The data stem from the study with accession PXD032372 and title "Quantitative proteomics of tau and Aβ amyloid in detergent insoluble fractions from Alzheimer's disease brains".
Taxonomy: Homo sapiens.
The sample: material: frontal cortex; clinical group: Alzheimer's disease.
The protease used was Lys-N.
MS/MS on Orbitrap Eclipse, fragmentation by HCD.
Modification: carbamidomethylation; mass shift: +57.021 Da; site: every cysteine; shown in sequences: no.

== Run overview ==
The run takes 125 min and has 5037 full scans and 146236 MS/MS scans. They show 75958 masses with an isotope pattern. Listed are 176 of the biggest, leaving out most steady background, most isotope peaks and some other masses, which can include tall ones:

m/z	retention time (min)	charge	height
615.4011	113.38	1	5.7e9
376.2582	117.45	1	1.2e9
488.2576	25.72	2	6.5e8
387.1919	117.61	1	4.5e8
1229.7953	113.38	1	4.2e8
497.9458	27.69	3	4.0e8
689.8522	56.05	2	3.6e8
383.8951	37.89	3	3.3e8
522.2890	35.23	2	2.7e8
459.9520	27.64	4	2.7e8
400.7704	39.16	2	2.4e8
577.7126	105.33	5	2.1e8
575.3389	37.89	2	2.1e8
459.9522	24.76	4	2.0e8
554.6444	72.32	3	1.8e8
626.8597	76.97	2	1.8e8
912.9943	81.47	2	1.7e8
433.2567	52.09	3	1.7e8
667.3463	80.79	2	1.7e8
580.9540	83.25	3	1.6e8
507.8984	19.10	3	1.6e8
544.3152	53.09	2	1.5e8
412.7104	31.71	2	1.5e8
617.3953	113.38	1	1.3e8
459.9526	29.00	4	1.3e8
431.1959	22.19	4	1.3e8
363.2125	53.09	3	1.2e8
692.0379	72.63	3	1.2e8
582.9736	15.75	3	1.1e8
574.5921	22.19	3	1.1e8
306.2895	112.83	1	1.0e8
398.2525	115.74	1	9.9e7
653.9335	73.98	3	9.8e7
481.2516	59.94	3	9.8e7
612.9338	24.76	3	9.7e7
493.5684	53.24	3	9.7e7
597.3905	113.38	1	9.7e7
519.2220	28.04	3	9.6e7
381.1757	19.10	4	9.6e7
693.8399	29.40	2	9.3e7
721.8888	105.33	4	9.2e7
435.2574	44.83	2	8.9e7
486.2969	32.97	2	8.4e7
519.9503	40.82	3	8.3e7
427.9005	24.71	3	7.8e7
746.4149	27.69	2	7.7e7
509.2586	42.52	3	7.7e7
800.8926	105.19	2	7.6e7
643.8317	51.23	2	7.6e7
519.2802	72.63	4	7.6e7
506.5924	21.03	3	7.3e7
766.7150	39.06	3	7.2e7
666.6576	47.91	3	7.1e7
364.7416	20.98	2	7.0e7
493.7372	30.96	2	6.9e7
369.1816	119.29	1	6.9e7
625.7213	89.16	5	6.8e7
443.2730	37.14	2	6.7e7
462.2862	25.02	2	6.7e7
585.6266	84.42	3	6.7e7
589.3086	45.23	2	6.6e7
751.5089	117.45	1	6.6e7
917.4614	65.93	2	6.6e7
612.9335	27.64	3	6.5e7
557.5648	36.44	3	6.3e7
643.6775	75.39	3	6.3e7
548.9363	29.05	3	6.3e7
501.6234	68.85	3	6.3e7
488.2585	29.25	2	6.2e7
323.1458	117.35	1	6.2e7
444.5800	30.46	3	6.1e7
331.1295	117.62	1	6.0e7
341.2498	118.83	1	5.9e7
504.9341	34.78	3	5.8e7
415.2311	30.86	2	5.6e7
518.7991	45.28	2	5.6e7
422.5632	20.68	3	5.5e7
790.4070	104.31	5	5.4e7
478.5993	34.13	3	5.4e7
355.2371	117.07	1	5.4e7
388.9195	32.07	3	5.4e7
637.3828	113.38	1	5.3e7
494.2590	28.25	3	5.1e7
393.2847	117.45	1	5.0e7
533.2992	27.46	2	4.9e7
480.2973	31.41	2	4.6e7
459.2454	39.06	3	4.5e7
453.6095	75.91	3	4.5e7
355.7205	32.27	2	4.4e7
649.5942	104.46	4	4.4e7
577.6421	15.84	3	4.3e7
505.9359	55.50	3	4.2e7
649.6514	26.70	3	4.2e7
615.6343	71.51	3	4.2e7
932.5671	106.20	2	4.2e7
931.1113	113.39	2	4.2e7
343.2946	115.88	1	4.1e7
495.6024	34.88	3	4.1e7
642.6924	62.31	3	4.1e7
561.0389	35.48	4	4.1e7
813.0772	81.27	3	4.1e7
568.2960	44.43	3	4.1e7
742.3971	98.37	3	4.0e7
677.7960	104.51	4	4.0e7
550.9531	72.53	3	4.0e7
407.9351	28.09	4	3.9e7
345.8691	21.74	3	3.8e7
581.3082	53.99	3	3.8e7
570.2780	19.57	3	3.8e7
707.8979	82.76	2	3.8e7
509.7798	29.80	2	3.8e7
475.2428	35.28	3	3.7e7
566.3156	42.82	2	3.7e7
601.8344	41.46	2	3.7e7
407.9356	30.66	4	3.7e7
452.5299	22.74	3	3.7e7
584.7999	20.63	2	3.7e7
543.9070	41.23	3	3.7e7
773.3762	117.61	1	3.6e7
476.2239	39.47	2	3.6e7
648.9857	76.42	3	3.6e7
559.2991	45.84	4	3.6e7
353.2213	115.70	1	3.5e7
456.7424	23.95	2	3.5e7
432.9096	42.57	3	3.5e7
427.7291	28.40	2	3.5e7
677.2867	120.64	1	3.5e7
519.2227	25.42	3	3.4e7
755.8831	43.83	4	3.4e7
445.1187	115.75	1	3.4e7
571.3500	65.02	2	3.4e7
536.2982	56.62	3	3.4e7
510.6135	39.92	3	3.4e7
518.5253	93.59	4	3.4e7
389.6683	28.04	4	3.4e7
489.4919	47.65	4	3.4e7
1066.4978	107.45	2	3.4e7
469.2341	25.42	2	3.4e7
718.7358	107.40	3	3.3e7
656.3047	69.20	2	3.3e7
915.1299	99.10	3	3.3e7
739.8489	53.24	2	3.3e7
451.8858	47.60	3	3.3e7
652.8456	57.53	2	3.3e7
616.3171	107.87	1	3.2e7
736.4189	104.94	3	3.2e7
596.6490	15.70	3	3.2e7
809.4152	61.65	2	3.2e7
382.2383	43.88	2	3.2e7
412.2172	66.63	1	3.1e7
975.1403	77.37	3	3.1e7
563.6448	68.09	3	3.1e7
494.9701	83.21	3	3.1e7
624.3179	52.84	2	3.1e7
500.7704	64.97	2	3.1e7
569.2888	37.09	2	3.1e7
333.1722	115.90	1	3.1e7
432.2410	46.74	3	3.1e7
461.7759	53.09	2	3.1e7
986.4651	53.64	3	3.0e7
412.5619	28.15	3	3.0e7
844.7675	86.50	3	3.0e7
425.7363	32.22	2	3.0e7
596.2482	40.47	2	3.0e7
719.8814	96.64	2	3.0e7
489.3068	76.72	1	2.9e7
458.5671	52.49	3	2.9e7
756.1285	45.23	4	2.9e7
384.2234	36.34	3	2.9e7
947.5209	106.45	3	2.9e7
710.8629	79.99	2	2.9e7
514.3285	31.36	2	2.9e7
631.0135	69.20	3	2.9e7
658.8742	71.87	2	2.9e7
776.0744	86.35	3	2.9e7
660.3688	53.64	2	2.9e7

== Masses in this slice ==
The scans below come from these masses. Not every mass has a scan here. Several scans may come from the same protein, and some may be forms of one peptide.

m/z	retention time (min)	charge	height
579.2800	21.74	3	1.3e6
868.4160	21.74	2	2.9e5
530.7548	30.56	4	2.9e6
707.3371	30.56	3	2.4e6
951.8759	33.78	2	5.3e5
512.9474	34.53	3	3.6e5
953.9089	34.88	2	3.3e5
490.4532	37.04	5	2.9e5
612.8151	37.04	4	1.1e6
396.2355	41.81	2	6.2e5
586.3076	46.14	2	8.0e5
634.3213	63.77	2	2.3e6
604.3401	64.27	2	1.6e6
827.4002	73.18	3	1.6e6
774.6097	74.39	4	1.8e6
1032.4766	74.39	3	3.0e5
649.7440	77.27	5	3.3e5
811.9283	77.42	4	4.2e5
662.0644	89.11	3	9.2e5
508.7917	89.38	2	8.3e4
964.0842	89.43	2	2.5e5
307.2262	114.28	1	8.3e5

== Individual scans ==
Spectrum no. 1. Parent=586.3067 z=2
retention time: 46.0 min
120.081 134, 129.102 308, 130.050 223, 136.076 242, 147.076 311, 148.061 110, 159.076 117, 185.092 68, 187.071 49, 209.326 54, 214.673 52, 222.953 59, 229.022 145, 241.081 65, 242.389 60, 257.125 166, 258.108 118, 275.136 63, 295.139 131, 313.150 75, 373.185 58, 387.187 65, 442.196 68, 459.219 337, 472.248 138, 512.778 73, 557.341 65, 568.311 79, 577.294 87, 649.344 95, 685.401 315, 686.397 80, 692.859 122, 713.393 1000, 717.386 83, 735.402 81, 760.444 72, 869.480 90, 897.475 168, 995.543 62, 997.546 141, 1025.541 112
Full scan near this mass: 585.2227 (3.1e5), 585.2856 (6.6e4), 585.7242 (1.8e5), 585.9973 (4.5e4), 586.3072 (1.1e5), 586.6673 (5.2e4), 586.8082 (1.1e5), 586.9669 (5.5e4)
Fragment annotation:
  147.076 y(1)+ +Q
  275.136 y(2)+ +Q
  459.219 y(4)+ +PS
  130.050 b(1)+ +[+42.0106]-S
  373.185 b(3)+ +RS
  472.248 b(4)+ +V
  713.393 b(6)+ +LQ
  897.475 b(8)+ +PS
  1025.541 b(9)+ +Q
  257.125 y(2)-H2O+
  258.108 y(2)-NH3+
  442.196 y(4)-NH3+
  512.778 y(9)-H2O++
  568.311 b(5)-NH3+
  685.401 a(6)+
  869.480 a(8)+
  997.546 a(9)+
  577.294 precursor-H2O++
  185.092 int PS
  295.139 int QPS-H2O
  313.150 int QPS
Possible sequences:
* [+42.0106]-SRSVLQPSQQ 0.99

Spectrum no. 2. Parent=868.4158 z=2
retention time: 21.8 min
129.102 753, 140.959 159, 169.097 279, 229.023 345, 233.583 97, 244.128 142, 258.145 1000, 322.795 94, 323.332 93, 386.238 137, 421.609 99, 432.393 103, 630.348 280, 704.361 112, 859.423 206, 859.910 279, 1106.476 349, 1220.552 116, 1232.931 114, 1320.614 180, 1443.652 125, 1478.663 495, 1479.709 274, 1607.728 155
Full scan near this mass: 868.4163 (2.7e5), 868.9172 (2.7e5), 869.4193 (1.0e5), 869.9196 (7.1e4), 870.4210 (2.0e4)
Fragment annotation:
  258.145 y(3)+ +PAA
  386.238 y(4)+ +K
  704.361 y(8)+
  1106.476 y(11)+ +NCQ
  1320.614 y(13)+ +TL
  1607.728 y(16)+ +DTA
  244.128 b(2)+ +KD
  630.348 b(6)+
  1478.663 b(14)+
  859.423 precursor-H2O++
  859.910 precursor-NH3++
  169.097 int PA
Possible sequences:
* KDTATLNCQSSGSKPAA 0.90

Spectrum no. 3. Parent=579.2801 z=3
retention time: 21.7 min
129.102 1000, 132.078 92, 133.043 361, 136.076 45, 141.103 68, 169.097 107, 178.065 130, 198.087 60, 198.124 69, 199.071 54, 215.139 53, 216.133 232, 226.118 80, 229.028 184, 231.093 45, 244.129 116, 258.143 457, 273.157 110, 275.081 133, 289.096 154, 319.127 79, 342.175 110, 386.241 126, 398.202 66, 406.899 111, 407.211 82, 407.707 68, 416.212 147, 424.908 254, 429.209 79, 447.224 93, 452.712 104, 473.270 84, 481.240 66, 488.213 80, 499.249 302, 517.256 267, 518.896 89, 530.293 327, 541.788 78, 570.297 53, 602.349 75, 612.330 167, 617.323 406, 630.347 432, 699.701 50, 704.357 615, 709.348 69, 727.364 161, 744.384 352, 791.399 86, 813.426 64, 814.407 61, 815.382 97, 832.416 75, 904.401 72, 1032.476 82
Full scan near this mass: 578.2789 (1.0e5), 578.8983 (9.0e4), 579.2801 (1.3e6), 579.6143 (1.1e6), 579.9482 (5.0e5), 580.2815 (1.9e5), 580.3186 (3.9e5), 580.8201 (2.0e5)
Same neutral mass as scan 2, at another charge and at about the same time. Shared peaks include scan 2's b(2)+, b(6)+, y(3)+, y(4)+ and y(8)+.
Fragment annotation:
  258.143 y(3)+ +PAA
  386.241 y(4)+ +K
  473.270 y(5)+ +S
  530.293 y(6)+ +G
  617.323 y(7)+ +S
  704.357 y(8)+ +S
  832.416 y(9)+ +Q
  244.129 b(2)+ +KD
  416.212 b(4)+ +TA
  517.256 b(5)+ +T
  630.347 b(6)+ +L
  744.384 b(7)+ +N
  452.712 b(8)++ +C
  1032.476 b(9)+ +Q
  814.407 y(9)-H2O+
  815.382 y(9)-NH3+
  407.707 y(9)-H2O++
  488.213 y(10)-NH3++
  226.118 b(2)-H2O+
  398.202 b(4)-H2O+
  499.249 b(5)-H2O+
  612.330 b(6)-H2O+
  727.364 b(7)-NH3+
  216.133 a(2)+
  602.349 a(6)+
  141.103 int PA-CO
  169.097 int PA
  215.139 int TL
  273.157 int GSK
  275.081 int NC
  289.096 int CQ
  133.043 immonium C(cam)
Possible sequences:
* KDTATLNCQSSGSKPAA 0.99

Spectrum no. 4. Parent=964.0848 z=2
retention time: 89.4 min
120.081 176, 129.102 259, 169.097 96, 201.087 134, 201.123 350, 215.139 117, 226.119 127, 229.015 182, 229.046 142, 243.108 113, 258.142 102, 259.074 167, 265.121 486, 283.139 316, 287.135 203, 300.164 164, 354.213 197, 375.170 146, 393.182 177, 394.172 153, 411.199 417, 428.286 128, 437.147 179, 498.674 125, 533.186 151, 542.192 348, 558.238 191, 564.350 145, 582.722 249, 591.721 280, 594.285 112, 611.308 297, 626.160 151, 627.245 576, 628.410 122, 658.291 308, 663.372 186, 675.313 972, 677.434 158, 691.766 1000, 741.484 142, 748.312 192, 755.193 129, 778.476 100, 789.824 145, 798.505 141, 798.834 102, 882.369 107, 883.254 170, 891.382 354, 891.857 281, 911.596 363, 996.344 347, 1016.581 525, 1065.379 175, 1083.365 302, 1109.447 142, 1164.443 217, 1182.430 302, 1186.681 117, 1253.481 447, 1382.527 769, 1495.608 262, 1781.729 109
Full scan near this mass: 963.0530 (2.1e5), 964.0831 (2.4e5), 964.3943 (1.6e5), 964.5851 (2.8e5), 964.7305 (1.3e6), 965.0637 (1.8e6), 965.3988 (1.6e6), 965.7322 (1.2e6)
Fragment annotation:
  663.372 y(6)+
  1016.581 y(9)+ +PQK
  1186.681 y(11)+ +GI
  428.286 b(4)+
  628.410 b(6)+ +TV
  741.484 b(7)+ +L
  798.505 b(8)+ +G
  911.596 b(9)+ +I
Possible sequences:
* KSLVTVLGIPQKPIITGY 0.90

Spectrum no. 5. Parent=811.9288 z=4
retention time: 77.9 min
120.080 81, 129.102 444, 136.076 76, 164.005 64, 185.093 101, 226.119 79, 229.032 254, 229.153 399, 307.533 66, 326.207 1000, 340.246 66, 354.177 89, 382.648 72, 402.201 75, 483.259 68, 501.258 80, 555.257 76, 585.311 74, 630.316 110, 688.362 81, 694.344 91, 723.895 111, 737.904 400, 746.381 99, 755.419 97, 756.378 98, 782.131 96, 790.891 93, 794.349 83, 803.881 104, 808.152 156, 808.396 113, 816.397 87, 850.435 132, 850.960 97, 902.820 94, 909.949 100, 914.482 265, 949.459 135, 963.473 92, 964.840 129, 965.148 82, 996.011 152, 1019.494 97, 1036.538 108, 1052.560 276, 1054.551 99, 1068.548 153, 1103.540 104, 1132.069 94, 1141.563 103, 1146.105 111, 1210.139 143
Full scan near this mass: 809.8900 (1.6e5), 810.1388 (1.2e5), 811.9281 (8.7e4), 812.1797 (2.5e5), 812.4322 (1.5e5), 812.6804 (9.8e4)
Fragment annotation:
  229.153 y(2)+ +PL
  326.207 y(3)+ +P
  688.362 b(12)++
  737.904 b(13)++ +V
  914.482 b(16)++ +PQQ
  996.011 b(17)++ +Y
  1052.560 b(18)++ +L
  1210.139 b(20)++ +WE
  354.177 int PQQ
  816.397 int PQQYLW
  136.076 immonium Y
Possible sequences:
* KLLLHCEGRGNPVPQQYLWEKEGSVPPL 0.90

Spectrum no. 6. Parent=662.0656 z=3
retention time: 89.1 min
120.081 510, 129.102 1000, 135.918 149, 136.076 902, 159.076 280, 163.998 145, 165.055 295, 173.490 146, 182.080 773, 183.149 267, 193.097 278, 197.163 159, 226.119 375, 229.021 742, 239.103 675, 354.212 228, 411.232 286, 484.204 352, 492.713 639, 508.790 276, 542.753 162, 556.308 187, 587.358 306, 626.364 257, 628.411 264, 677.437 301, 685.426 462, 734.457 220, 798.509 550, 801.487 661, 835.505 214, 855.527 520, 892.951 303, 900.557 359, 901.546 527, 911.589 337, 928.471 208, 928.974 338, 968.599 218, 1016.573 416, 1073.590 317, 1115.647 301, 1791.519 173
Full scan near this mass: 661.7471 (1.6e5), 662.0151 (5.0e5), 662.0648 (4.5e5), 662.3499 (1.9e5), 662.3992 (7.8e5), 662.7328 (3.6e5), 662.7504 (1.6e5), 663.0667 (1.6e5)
Fragment annotation: none
Possible sequences: unknown

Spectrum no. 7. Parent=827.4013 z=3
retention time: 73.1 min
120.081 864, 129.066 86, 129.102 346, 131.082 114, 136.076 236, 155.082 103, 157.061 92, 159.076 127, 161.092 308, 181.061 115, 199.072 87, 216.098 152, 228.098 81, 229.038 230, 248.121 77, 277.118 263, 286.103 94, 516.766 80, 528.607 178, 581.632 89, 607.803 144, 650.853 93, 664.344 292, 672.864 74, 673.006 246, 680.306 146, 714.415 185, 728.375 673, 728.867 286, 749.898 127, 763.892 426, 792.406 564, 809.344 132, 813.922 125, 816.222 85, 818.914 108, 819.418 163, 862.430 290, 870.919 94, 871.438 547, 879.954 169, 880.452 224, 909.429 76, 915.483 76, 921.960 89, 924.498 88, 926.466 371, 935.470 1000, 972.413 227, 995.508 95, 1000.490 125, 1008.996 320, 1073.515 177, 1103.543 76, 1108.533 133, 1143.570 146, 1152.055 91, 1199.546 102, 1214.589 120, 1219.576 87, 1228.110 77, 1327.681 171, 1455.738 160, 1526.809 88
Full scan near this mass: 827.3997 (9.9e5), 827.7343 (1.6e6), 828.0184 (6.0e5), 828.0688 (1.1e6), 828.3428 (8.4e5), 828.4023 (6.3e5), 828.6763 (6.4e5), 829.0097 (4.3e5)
Fragment annotation:
  161.092 y(2)+ +AA
  248.121 y(3)+ +S
  1143.570 b(10)+
  1214.589 b(11)+ +A
  607.803 b(11)++
  1327.681 b(12)+ +L
  664.344 b(12)++
  1455.738 b(13)+ +Q
  728.375 b(13)++
  763.892 b(14)++ +A
  792.406 b(15)++ +G
  871.438 b(17)++ +AS
  935.470 b(18)++ +Q
  1008.996 b(19)++ +F
  1073.515 b(20)++ +E
  809.344 y(8)-NH3+
  818.914 b(16)-H2O++
  819.418 b(16)-NH3++
  862.430 b(17)-H2O++
  926.466 b(18)-H2O++
  1000.490 b(19)-NH3++
  1108.533 b(21)-NH3++
  1152.055 b(22)-NH3++
  129.066 int AG
  131.082 int AS-CO
  159.076 int AS
  216.098 int SQ
  277.118 int FE
  120.081 immonium F
Possible sequences:
* KLSELDDRADALQAGASQFESSAA 0.99

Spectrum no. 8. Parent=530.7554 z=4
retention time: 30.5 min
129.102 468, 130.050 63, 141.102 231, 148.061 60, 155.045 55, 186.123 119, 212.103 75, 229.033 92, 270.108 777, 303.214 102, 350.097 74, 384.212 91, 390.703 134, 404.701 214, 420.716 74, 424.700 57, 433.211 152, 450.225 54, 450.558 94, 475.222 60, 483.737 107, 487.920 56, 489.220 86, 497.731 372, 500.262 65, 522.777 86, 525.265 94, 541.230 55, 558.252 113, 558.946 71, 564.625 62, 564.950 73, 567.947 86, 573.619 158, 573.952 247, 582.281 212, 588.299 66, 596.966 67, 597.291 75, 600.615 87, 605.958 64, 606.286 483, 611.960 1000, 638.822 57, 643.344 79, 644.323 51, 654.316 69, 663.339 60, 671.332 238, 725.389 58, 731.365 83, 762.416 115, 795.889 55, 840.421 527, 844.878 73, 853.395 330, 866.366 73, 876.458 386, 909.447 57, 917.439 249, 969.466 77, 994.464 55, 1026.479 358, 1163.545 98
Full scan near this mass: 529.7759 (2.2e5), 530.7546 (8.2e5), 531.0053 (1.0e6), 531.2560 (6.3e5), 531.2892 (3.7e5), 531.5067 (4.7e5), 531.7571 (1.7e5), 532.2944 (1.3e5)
Fragment annotation:
  186.123 b(2)+ +KG
  558.252 b(5)+ +DQE
  671.332 b(6)+ +L
  404.701 b(7)++ +H
  433.211 b(8)++ +G
  994.464 b(9)+ +E
  497.731 b(9)++
  450.225 b(12)+++ +PTR
  731.365 b(13)++ +I
  487.920 b(13)+++
  573.619 b(15)+++ +QE
  917.439 b(16)++ +D
  611.960 b(16)+++
  270.108 y(3)-NH3+
  541.230 b(5)-NH3+
  654.316 b(6)-NH3+
  424.700 b(8)-NH3++
  489.220 b(9)-NH3++
  643.344 a(6)+
  725.389 int PTRIQE
  573.952 b(15)+++ isotope
Possible sequences:
* KGDQELHGEPTRIQEDPNG 0.99

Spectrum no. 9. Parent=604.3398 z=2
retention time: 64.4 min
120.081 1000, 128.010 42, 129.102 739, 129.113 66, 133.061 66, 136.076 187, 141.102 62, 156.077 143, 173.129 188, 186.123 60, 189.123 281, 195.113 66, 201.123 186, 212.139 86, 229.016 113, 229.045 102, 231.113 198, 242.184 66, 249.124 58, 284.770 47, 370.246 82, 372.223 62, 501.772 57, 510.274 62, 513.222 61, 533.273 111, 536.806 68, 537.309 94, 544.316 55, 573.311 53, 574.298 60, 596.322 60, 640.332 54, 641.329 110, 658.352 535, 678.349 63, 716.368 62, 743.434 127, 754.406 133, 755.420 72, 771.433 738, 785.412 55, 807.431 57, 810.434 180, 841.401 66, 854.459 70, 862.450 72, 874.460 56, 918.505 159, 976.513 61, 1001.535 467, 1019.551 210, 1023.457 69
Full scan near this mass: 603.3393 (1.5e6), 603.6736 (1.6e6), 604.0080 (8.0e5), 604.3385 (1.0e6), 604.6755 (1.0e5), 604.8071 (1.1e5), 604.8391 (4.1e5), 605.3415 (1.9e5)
Fragment annotation:
  189.123 y(2)+ +VA
  242.184 b(2)+ +KL
  370.246 b(3)+ +Q
  544.316 b(5)+ +SS
  658.352 b(6)+ +N
  771.433 b(7)+ +I
  918.505 b(8)+ +F
  1019.551 b(9)+ +T
  510.274 b(9)++
  640.332 b(6)-H2O+
  641.329 b(6)-NH3+
  754.406 b(7)-NH3+
  1001.535 b(9)-H2O+
  501.772 b(9)-NH3++
  173.129 int TV-CO
  201.123 int TV
  231.113 int FT-H2O
  249.124 int FT
  120.081 immonium F
Possible sequences:
* KLQSSNIFTVA 0.99

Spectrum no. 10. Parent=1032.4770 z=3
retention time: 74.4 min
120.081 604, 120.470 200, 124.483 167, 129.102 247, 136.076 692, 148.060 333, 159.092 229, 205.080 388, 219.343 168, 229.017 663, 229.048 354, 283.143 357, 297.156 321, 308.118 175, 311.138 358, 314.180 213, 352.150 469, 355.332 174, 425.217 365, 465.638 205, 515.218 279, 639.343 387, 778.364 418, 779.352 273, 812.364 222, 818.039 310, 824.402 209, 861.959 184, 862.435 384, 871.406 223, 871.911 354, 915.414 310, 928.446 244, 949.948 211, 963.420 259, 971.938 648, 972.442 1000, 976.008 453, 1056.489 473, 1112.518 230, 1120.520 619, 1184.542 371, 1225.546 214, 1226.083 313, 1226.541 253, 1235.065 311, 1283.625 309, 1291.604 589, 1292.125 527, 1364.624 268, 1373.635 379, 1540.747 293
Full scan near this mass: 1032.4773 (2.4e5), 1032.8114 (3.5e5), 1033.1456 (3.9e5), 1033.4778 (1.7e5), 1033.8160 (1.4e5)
Fragment annotation:
  148.060 y(1)+ +E
  205.080 y(2)+ +G
  352.150 y(3)+ +F
  515.218 y(4)+ +Y
  1056.489 y(9)+
  1226.541 y(21)++
  778.364 b(13)++
  871.406 b(14)++ +W
  971.938 b(16)++ +SN
  963.420 b(16)-NH3++
  1225.546 b(21)-H2O++
  283.143 int NPA
  297.156 int PAQ
  425.217 int PAQQ
  639.343 int PAQQTL
  120.081 immonium F
  136.076 immonium Y
  159.092 immonium W
  871.911 b(14)++ isotope
  972.442 b(16)++ isotope
Possible sequences:
* KCQVKDHEDSSLQWSNPAQQTLYFGE 0.90

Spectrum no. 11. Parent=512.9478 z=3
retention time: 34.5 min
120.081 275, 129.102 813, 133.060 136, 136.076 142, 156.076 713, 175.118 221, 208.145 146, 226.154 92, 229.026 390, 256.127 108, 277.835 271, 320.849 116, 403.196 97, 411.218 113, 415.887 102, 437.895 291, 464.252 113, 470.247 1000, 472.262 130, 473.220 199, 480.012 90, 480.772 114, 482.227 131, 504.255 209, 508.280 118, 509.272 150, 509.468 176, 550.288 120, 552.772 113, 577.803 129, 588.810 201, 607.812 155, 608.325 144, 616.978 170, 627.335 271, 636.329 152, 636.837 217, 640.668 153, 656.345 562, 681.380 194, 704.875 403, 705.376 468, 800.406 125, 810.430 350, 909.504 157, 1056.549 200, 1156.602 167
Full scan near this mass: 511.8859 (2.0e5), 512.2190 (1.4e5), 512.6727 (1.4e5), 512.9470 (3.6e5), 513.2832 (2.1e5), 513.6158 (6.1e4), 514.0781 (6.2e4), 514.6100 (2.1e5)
Fragment annotation:
  156.076 y(1)+ +H
  681.380 y(7)+
  810.430 y(8)+ +E
  909.504 y(9)+ +V
  1056.549 y(10)+ +F
  607.812 y(12)++ +SA
  656.345 y(13)++ +P
  704.875 y(14)++ +P
  470.247 y(14)+++
  226.154 b(2)+ +KP
  208.145 b(2)-H2O+
  464.252 b(5)-NH3+
  403.196 int PSAF
  120.081 immonium F
  705.376 y(14)++ isotope
Possible sequences:
* KPPSAFVEGGRGVVH 0.99

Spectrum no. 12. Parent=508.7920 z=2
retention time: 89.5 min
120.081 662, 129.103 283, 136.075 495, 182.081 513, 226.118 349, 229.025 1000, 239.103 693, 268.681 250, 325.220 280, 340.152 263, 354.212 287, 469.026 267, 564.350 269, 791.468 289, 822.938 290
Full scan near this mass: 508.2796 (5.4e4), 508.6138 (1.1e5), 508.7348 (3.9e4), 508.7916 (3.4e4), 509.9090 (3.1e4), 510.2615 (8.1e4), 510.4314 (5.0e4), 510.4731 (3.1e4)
Fragment annotation:
  182.081 y(1)+ +Y
  239.103 y(2)+ +G
  340.152 y(3)+ +T
  791.468 y(7)+
  226.118 b(2)+ +PQ
  354.212 b(3)+ +K
  564.350 b(5)+ +PI
  136.075 immonium Y
Possible sequences:
* PQKPIITGY 0.99

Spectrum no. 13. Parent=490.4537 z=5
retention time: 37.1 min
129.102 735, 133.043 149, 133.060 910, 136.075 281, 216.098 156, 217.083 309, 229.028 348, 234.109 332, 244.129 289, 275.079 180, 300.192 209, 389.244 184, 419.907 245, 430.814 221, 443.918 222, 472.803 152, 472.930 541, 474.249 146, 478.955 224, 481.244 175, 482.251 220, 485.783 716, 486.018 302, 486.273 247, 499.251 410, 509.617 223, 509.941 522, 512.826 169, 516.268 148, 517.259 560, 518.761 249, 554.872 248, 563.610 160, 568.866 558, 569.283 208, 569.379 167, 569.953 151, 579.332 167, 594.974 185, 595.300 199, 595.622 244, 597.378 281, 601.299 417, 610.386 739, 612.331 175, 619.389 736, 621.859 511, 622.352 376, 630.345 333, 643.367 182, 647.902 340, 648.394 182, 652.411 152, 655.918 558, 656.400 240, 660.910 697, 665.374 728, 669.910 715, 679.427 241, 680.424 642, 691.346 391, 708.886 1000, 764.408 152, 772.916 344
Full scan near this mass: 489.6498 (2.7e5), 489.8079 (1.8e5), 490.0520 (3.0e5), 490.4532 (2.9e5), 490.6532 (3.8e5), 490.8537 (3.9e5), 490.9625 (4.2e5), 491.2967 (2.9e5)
Against scan 3, the neutral mass is about 712.41 Da heavier. The peaks in common include scan 3's b(2)+, b(5)+ and b(6)+.
Fragment annotation:
  485.783 y(8)++
  621.859 y(11)++ +GSK
  665.374 y(12)++ +S
  443.918 y(12)+++
  708.886 y(13)++ +S
  472.930 y(13)+++
  772.916 y(14)++ +Q
  244.129 b(2)+ +KD
  517.259 b(5)+ +TAT
  630.345 b(6)+ +L
  764.408 y(14)-NH3++
  499.251 b(5)-H2O+
  612.331 b(6)-H2O+
  133.043 immonium C(cam)
Possible sequences:
* KDTATLNCQSSGSKPAARLTWR 0.90

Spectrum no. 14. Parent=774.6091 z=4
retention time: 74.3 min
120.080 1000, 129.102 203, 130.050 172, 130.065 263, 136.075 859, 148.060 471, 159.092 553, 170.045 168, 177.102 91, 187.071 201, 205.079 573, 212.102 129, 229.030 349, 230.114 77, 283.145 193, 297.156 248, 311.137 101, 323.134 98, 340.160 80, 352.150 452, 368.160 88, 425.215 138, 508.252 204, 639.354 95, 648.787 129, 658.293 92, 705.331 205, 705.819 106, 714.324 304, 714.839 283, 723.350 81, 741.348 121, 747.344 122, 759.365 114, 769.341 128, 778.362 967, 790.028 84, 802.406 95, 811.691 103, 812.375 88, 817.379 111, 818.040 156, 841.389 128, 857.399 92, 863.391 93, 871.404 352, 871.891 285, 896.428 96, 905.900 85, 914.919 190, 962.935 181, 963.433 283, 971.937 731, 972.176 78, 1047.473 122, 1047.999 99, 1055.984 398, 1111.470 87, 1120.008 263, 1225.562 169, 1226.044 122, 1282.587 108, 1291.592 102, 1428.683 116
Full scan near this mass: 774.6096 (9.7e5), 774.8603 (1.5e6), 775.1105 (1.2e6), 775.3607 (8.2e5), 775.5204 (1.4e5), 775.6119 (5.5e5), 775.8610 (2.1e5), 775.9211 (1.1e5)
Same neutral mass as scan 10, at another charge and at about the same time. The peaks in common include that scan's b(13)++, b(14)++, b(16)++, y(1)+, y(2)+ and y(3)+.
Fragment annotation:
  148.060 y(1)+ +E
  205.079 y(2)+ +G
  352.150 y(3)+ +F
  857.399 y(7)+
  896.428 b(7)+
  714.324 b(12)++
  778.362 b(13)++ +Q
  871.404 b(14)++ +W
  914.919 b(15)++ +S
  971.937 b(16)++ +N
  1055.984 b(18)++ +PA
  1120.008 b(19)++ +Q
  130.050 y(1)-H2O+
  187.071 y(2)-H2O+
  648.787 b(11)-H2O++
  705.331 b(12)-H2O++
  705.819 b(12)-NH3++
  905.900 b(15)-H2O++
  962.935 b(16)-H2O++
  963.433 b(16)-NH3++
  1047.473 b(18)-NH3++
  1225.562 b(21)-H2O++
  1226.044 b(21)-NH3++
  1282.587 b(22)-NH3++
  212.102 int NP
  230.114 int QT
  283.145 int YF-CO
  297.156 int PAQ
  311.137 int YF
  368.160 int YFG
  425.215 int PAQQ
  120.080 immonium F
  136.075 immonium Y
  159.092 immonium W
Possible sequences:
* KCQVKDHEDSSLQWSNPAQQTLYFGE 0.90

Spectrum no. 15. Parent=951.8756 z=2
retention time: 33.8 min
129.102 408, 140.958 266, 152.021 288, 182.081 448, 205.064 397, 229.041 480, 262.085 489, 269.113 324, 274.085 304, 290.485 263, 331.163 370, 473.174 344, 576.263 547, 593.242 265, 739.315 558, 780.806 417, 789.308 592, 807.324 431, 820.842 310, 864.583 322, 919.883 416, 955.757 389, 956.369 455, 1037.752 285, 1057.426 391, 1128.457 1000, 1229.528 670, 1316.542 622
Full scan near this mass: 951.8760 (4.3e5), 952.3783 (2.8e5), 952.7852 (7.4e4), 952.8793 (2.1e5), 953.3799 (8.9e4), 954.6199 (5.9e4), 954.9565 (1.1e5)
Fragment annotation:
  182.081 y(1)+ +Y
  269.113 y(2)+ +S
  473.174 y(4)+ +M[+15.9949]G
  331.163 b(3)+ +KSD
  576.263 b(6)+ +SGT
  739.315 b(7)+ +Y
  956.369 b(9)+ +GC
  1057.426 b(10)+ +T
  1128.457 b(11)+ +A
  1229.528 b(12)+ +T
  1316.542 b(13)+ +S
  789.308 b(15)++ +NM[+15.9949]
  780.806 b(15)-NH3++
  919.883 precursor-CH4SO++
  205.064 int M[+15.9949]G
  262.085 int CT
Possible sequences:
* KSDSGTYGCTATSNM[+15.9949]GSY 0.99

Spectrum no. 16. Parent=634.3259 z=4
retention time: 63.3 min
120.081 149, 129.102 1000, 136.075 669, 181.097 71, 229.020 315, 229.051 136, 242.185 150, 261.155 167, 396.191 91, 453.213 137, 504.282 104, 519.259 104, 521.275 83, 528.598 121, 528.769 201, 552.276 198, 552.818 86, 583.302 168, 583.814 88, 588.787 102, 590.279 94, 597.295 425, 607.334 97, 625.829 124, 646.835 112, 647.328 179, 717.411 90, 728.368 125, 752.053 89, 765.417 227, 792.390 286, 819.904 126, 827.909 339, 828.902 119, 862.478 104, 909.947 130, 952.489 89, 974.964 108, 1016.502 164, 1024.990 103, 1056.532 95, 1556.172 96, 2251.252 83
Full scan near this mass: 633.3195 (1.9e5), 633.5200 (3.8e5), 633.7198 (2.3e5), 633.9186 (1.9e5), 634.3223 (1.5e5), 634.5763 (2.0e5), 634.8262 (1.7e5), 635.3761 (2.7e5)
Fragment annotation:
  261.155 y(2)+ +KN
  717.411 y(6)+
  1056.532 b(9)+
  528.769 b(9)++
  597.295 b(10)++ +H
  646.835 b(11)++ +V
  728.368 b(12)++ +Y
  792.390 b(13)++ +Q
  528.598 b(13)+++
  827.909 b(14)++ +A
  552.276 b(14)+++
  862.478 y(7)-H2O+
  952.489 y(16)-H2O++
  588.787 b(10)-NH3++
  242.185 int LK
  136.075 immonium Y
Possible sequences:
* KCRAPEVSQHVYQAYETILKN 0.90

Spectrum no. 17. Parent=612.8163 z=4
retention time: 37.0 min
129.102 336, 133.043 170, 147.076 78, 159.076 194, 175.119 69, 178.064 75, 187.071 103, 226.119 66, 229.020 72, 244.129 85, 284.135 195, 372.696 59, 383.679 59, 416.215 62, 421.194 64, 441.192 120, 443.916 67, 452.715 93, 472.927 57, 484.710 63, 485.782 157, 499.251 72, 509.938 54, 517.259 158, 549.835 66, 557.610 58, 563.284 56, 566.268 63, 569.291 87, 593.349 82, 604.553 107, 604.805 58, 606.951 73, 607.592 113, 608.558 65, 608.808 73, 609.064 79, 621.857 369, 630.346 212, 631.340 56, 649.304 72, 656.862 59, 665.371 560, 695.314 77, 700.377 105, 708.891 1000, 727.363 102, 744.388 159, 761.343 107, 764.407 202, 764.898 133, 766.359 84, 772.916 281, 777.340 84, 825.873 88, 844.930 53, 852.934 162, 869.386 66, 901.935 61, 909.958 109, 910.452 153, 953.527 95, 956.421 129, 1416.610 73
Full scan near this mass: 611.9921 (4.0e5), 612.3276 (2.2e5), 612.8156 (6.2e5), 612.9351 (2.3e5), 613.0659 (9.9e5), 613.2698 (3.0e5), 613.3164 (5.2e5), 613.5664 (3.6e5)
The same neutral mass as scan 13, in a different charge state and at about the same time. Shared peaks include that scan's b(6)+, y(8)++, y(11)++, y(12)++, y(12)+++, y(13)++, y(13)+++ and y(14)++.
Fragment annotation:
  175.119 y(1)+ +R
  485.782 y(8)++
  549.835 y(9)++ +K
  593.349 y(10)++ +S
  621.857 y(11)++ +G
  665.371 y(12)++ +S
  443.916 y(12)+++
  708.891 y(13)++ +S
  472.927 y(13)+++
  772.916 y(14)++ +Q
  852.934 y(15)++ +C
  909.958 y(16)++ +N
  244.129 b(2)+ +KD
  416.215 b(4)+ +TA
  517.259 b(5)+ +T
  630.346 b(6)+ +L
  744.388 b(7)+ +N
  372.696 b(7)++
  452.715 b(8)++ +C
  953.527 y(8)-NH3+
  656.862 y(12)-NH3++
  700.377 y(13)-NH3++
  764.407 y(14)-NH3++
  226.119 b(2)-H2O+
  499.251 b(5)-H2O+
  727.363 b(7)-NH3+
  608.558 precursor-NH3++++
  133.043 immonium C(cam)
  608.808 precursor-NH3++++ isotope
  609.064 precursor-NH3++++ 2nd isotope
  910.452 y(16)++ isotope
Possible sequences:
* KDTATLNCQSSGSKPAARLTWR 0.99

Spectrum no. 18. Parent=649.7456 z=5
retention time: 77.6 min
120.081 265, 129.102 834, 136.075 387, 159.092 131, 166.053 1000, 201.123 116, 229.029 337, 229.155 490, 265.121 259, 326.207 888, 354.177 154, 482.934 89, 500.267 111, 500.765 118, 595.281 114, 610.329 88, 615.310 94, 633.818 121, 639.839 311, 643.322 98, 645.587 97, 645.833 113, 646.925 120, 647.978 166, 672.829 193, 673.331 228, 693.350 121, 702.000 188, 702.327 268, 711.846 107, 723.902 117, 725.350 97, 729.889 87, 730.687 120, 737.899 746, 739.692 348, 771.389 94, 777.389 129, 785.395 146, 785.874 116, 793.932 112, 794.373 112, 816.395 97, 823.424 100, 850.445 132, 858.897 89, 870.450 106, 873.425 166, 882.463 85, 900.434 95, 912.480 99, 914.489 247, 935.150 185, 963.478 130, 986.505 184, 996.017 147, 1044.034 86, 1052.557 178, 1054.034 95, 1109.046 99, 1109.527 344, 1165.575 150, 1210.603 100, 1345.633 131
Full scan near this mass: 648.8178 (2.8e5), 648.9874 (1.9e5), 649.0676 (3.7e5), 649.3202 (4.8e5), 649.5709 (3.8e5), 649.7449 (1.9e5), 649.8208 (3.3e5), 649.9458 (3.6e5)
Same neutral mass as scan 5, in a different charge state and at about the same time. The peaks in common include scan 5's b(13)++, b(16)++, b(17)++, b(18)++, y(2)+ and y(3)+.
Fragment annotation:
  229.155 y(2)+ +PL
  326.207 y(3)+ +P
  639.839 b(11)++
  737.899 b(13)++ +PV
  914.489 b(16)++ +PQQ
  996.017 b(17)++ +Y
  1052.557 b(18)++ +L
  354.177 int PQQ
  136.075 immonium Y
  159.092 immonium W
Possible sequences:
* KLLLHCEGRGNPVPQQYLWEKEGSVPPL 0.90

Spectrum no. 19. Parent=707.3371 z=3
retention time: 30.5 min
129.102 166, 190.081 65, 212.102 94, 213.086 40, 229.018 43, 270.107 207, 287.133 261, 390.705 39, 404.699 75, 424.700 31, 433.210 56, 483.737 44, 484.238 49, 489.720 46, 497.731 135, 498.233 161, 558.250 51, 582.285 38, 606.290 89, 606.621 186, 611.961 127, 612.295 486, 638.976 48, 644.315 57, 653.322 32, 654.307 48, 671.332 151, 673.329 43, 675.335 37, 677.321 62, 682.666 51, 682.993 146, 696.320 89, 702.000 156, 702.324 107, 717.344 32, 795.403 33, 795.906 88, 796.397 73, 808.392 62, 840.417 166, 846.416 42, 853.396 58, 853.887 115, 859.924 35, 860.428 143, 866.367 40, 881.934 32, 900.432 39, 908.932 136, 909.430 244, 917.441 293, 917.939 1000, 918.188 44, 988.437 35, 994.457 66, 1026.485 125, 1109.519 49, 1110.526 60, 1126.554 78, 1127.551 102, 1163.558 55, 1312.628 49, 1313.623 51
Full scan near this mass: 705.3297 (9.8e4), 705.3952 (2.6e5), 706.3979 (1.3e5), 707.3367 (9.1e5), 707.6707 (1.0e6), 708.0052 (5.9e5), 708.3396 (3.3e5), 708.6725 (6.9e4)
The same neutral mass as scan 8, at another charge and at about the same time. The peaks in common include scan 8's b(5)+, b(6)+, b(7)++, b(8)++, b(9)+, b(9)++ and b(16)++.
Fragment annotation:
  190.081 y(2)+ +NG
  287.133 y(3)+ +P
  1126.554 y(10)+
  558.250 b(5)+
  671.332 b(6)+ +L
  808.392 b(7)+ +H
  404.699 b(7)++
  433.210 b(8)++ +G
  994.457 b(9)+ +E
  497.731 b(9)++
  795.403 b(14)++
  859.924 b(15)++ +E
  917.441 b(16)++ +D
  270.107 y(3)-NH3+
  1109.519 y(10)-NH3+
  653.322 b(6)-H2O+
  654.307 b(6)-NH3+
  424.700 b(8)-NH3++
  908.932 b(16)-NH3++
  498.233 b(9)++ isotope
  909.430 b(16)-NH3++ isotope
  1110.526 y(10)-NH3+ isotope
  1127.551 y(10)+ isotope
Possible sequences:
* KGDQELHGEPTRIQEDPNG 0.99

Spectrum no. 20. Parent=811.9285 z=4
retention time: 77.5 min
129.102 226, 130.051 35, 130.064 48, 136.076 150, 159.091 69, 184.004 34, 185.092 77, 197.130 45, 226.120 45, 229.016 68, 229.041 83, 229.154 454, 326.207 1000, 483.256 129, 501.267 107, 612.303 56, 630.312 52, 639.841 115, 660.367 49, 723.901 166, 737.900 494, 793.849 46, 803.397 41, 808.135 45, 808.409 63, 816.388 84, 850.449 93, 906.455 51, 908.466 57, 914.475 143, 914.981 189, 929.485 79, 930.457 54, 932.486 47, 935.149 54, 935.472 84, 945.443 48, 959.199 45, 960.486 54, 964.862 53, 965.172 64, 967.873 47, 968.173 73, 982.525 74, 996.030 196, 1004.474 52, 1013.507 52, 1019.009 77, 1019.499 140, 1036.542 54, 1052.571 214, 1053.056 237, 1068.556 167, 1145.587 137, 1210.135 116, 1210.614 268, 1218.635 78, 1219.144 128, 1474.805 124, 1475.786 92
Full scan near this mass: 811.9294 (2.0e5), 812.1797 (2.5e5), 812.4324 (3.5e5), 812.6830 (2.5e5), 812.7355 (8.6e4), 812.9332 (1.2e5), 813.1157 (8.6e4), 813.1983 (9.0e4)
The same precursor as scan 5 and at about the same time. Shared peaks include that scan's b(13)++, b(16)++, b(17)++, b(18)++, b(20)++, y(2)+ and y(3)+.
Fragment annotation:
  229.154 y(2)+ +PL
  326.207 y(3)+ +P
  639.841 b(11)++
  1474.805 b(13)+ +PV
  737.900 b(13)++
  850.449 b(15)++ +PQ
  914.475 b(16)++ +Q
  996.030 b(17)++ +Y
  1052.571 b(18)++ +L
  1145.587 b(19)++ +W
  1210.135 b(20)++ +E
  197.130 int PV
  226.120 int PQ
  136.076 immonium Y
  159.091 immonium W
  914.981 b(16)++ isotope
Possible sequences:
* KLLLHCEGRGNPVPQQYLWEKEGSVPPL 0.90

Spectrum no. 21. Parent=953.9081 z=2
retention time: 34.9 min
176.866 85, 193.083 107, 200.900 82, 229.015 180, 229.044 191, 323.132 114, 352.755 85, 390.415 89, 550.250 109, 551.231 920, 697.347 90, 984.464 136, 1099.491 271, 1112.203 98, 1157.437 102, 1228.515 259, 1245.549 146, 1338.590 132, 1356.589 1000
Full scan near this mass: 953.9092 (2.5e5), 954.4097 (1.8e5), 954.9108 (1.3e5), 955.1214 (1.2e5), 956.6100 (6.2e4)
Fragment annotation:
  193.083 y(2)+ +SS
  551.231 y(6)+
  984.464 b(10)+
  1099.491 b(11)+ +D
  550.250 b(11)++
  1356.589 b(13)+ +EQ
  1338.590 b(13)-H2O+
Possible sequences:
* KAGEPDGESLDEQPSSSSS 0.90

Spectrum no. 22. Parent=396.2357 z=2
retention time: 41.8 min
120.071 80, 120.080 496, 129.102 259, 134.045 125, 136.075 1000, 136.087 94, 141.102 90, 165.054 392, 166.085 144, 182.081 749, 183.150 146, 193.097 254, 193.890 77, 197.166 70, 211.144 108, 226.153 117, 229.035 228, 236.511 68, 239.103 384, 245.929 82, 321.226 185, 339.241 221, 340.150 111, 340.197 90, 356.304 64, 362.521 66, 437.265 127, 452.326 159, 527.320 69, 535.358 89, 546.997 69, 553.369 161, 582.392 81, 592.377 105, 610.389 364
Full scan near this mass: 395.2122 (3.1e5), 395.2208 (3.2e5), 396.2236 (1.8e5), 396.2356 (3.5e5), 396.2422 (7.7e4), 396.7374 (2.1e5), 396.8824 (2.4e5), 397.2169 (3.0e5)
Against scan 12, the neutral mass is about 225.11 Da lighter. The peaks in common include that scan's y(1)+, y(2)+ and y(3)+. Shifted by that mass: that scan's b(5)+ to 339.241 (b(3)+ here).
Fragment annotation:
  182.081 y(1)+ +Y
  239.103 y(2)+ +G
  340.150 y(3)+ +T
  226.153 b(2)+ +KP
  339.241 b(3)+ +I
  452.326 b(4)+ +I
  553.369 b(5)+ +T
  610.389 b(6)+ +G
  321.226 b(3)-H2O+
  535.358 b(5)-H2O+
  592.377 b(6)-H2O+
  582.392 a(6)+
  183.150 int PI-CO
  211.144 int PI
  136.075 immonium Y
Possible sequences:
* KPIITGY 0.99

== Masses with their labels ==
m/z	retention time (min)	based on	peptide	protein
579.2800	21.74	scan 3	KDTATLNCQSSGSKPAA	CADM3
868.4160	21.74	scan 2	KDTATLNCQSSGSKPAA	CADM3
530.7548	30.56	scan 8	KGDQELHGEPTRIQEDPNG	CADM3
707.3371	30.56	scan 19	KGDQELHGEPTRIQEDPNG	CADM3
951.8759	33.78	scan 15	KSDSGTYGCTATSNM[+15.9949]GSY	CADM3
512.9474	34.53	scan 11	KPPSAFVEGGRGVVH	AP1B1
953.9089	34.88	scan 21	KAGEPDGESLDEQPSSSSS	CDC42EP4
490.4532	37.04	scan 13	KDTATLNCQSSGSKPAARLTWR	CADM3
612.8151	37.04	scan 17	KDTATLNCQSSGSKPAARLTWR	CADM3
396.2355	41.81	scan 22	KPIITGY	CADM3
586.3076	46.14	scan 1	[+42.0106]-SRSVLQPSQQ	NCKAP1
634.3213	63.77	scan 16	KCRAPEVSQHVYQAYETILKN	AP1B1
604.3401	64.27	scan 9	KLQSSNIFTVA	AP1B1
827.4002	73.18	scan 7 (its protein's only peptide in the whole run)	KLSELDDRADALQAGASQFESSAA	VAMP1 (rests on one peptide)
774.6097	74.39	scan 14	KCQVKDHEDSSLQWSNPAQQTLYFGE	CADM3
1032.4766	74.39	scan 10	KCQVKDHEDSSLQWSNPAQQTLYFGE	CADM3
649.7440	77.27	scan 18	KLLLHCEGRGNPVPQQYLWEKEGSVPPL	CADM3
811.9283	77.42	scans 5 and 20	KLLLHCEGRGNPVPQQYLWEKEGSVPPL	CADM3
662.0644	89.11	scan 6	unassigned	-
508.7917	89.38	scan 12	PQKPIITGY	CADM3
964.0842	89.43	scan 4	KSLVTVLGIPQKPIITGY	CADM3
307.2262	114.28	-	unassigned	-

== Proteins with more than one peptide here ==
- Scans 2, 3, 4, 5, 8, 10, 12, 13, 14, 15, 17, 18, 19, 20 and 22: 9 peptides of Cell adhesion molecule 3 (CADM3, Q8N126). These scans cover residues 49-74, 121-138, 145-185, 249-276 and 291-308 of its 398 residues.
- Scans 9, 11 and 16: 3 peptides of AP-1 complex subunit beta-1 (AP1B1, Q10567). These scans cover residues 576-590, 876-886 and 929-949 of its 949 residues.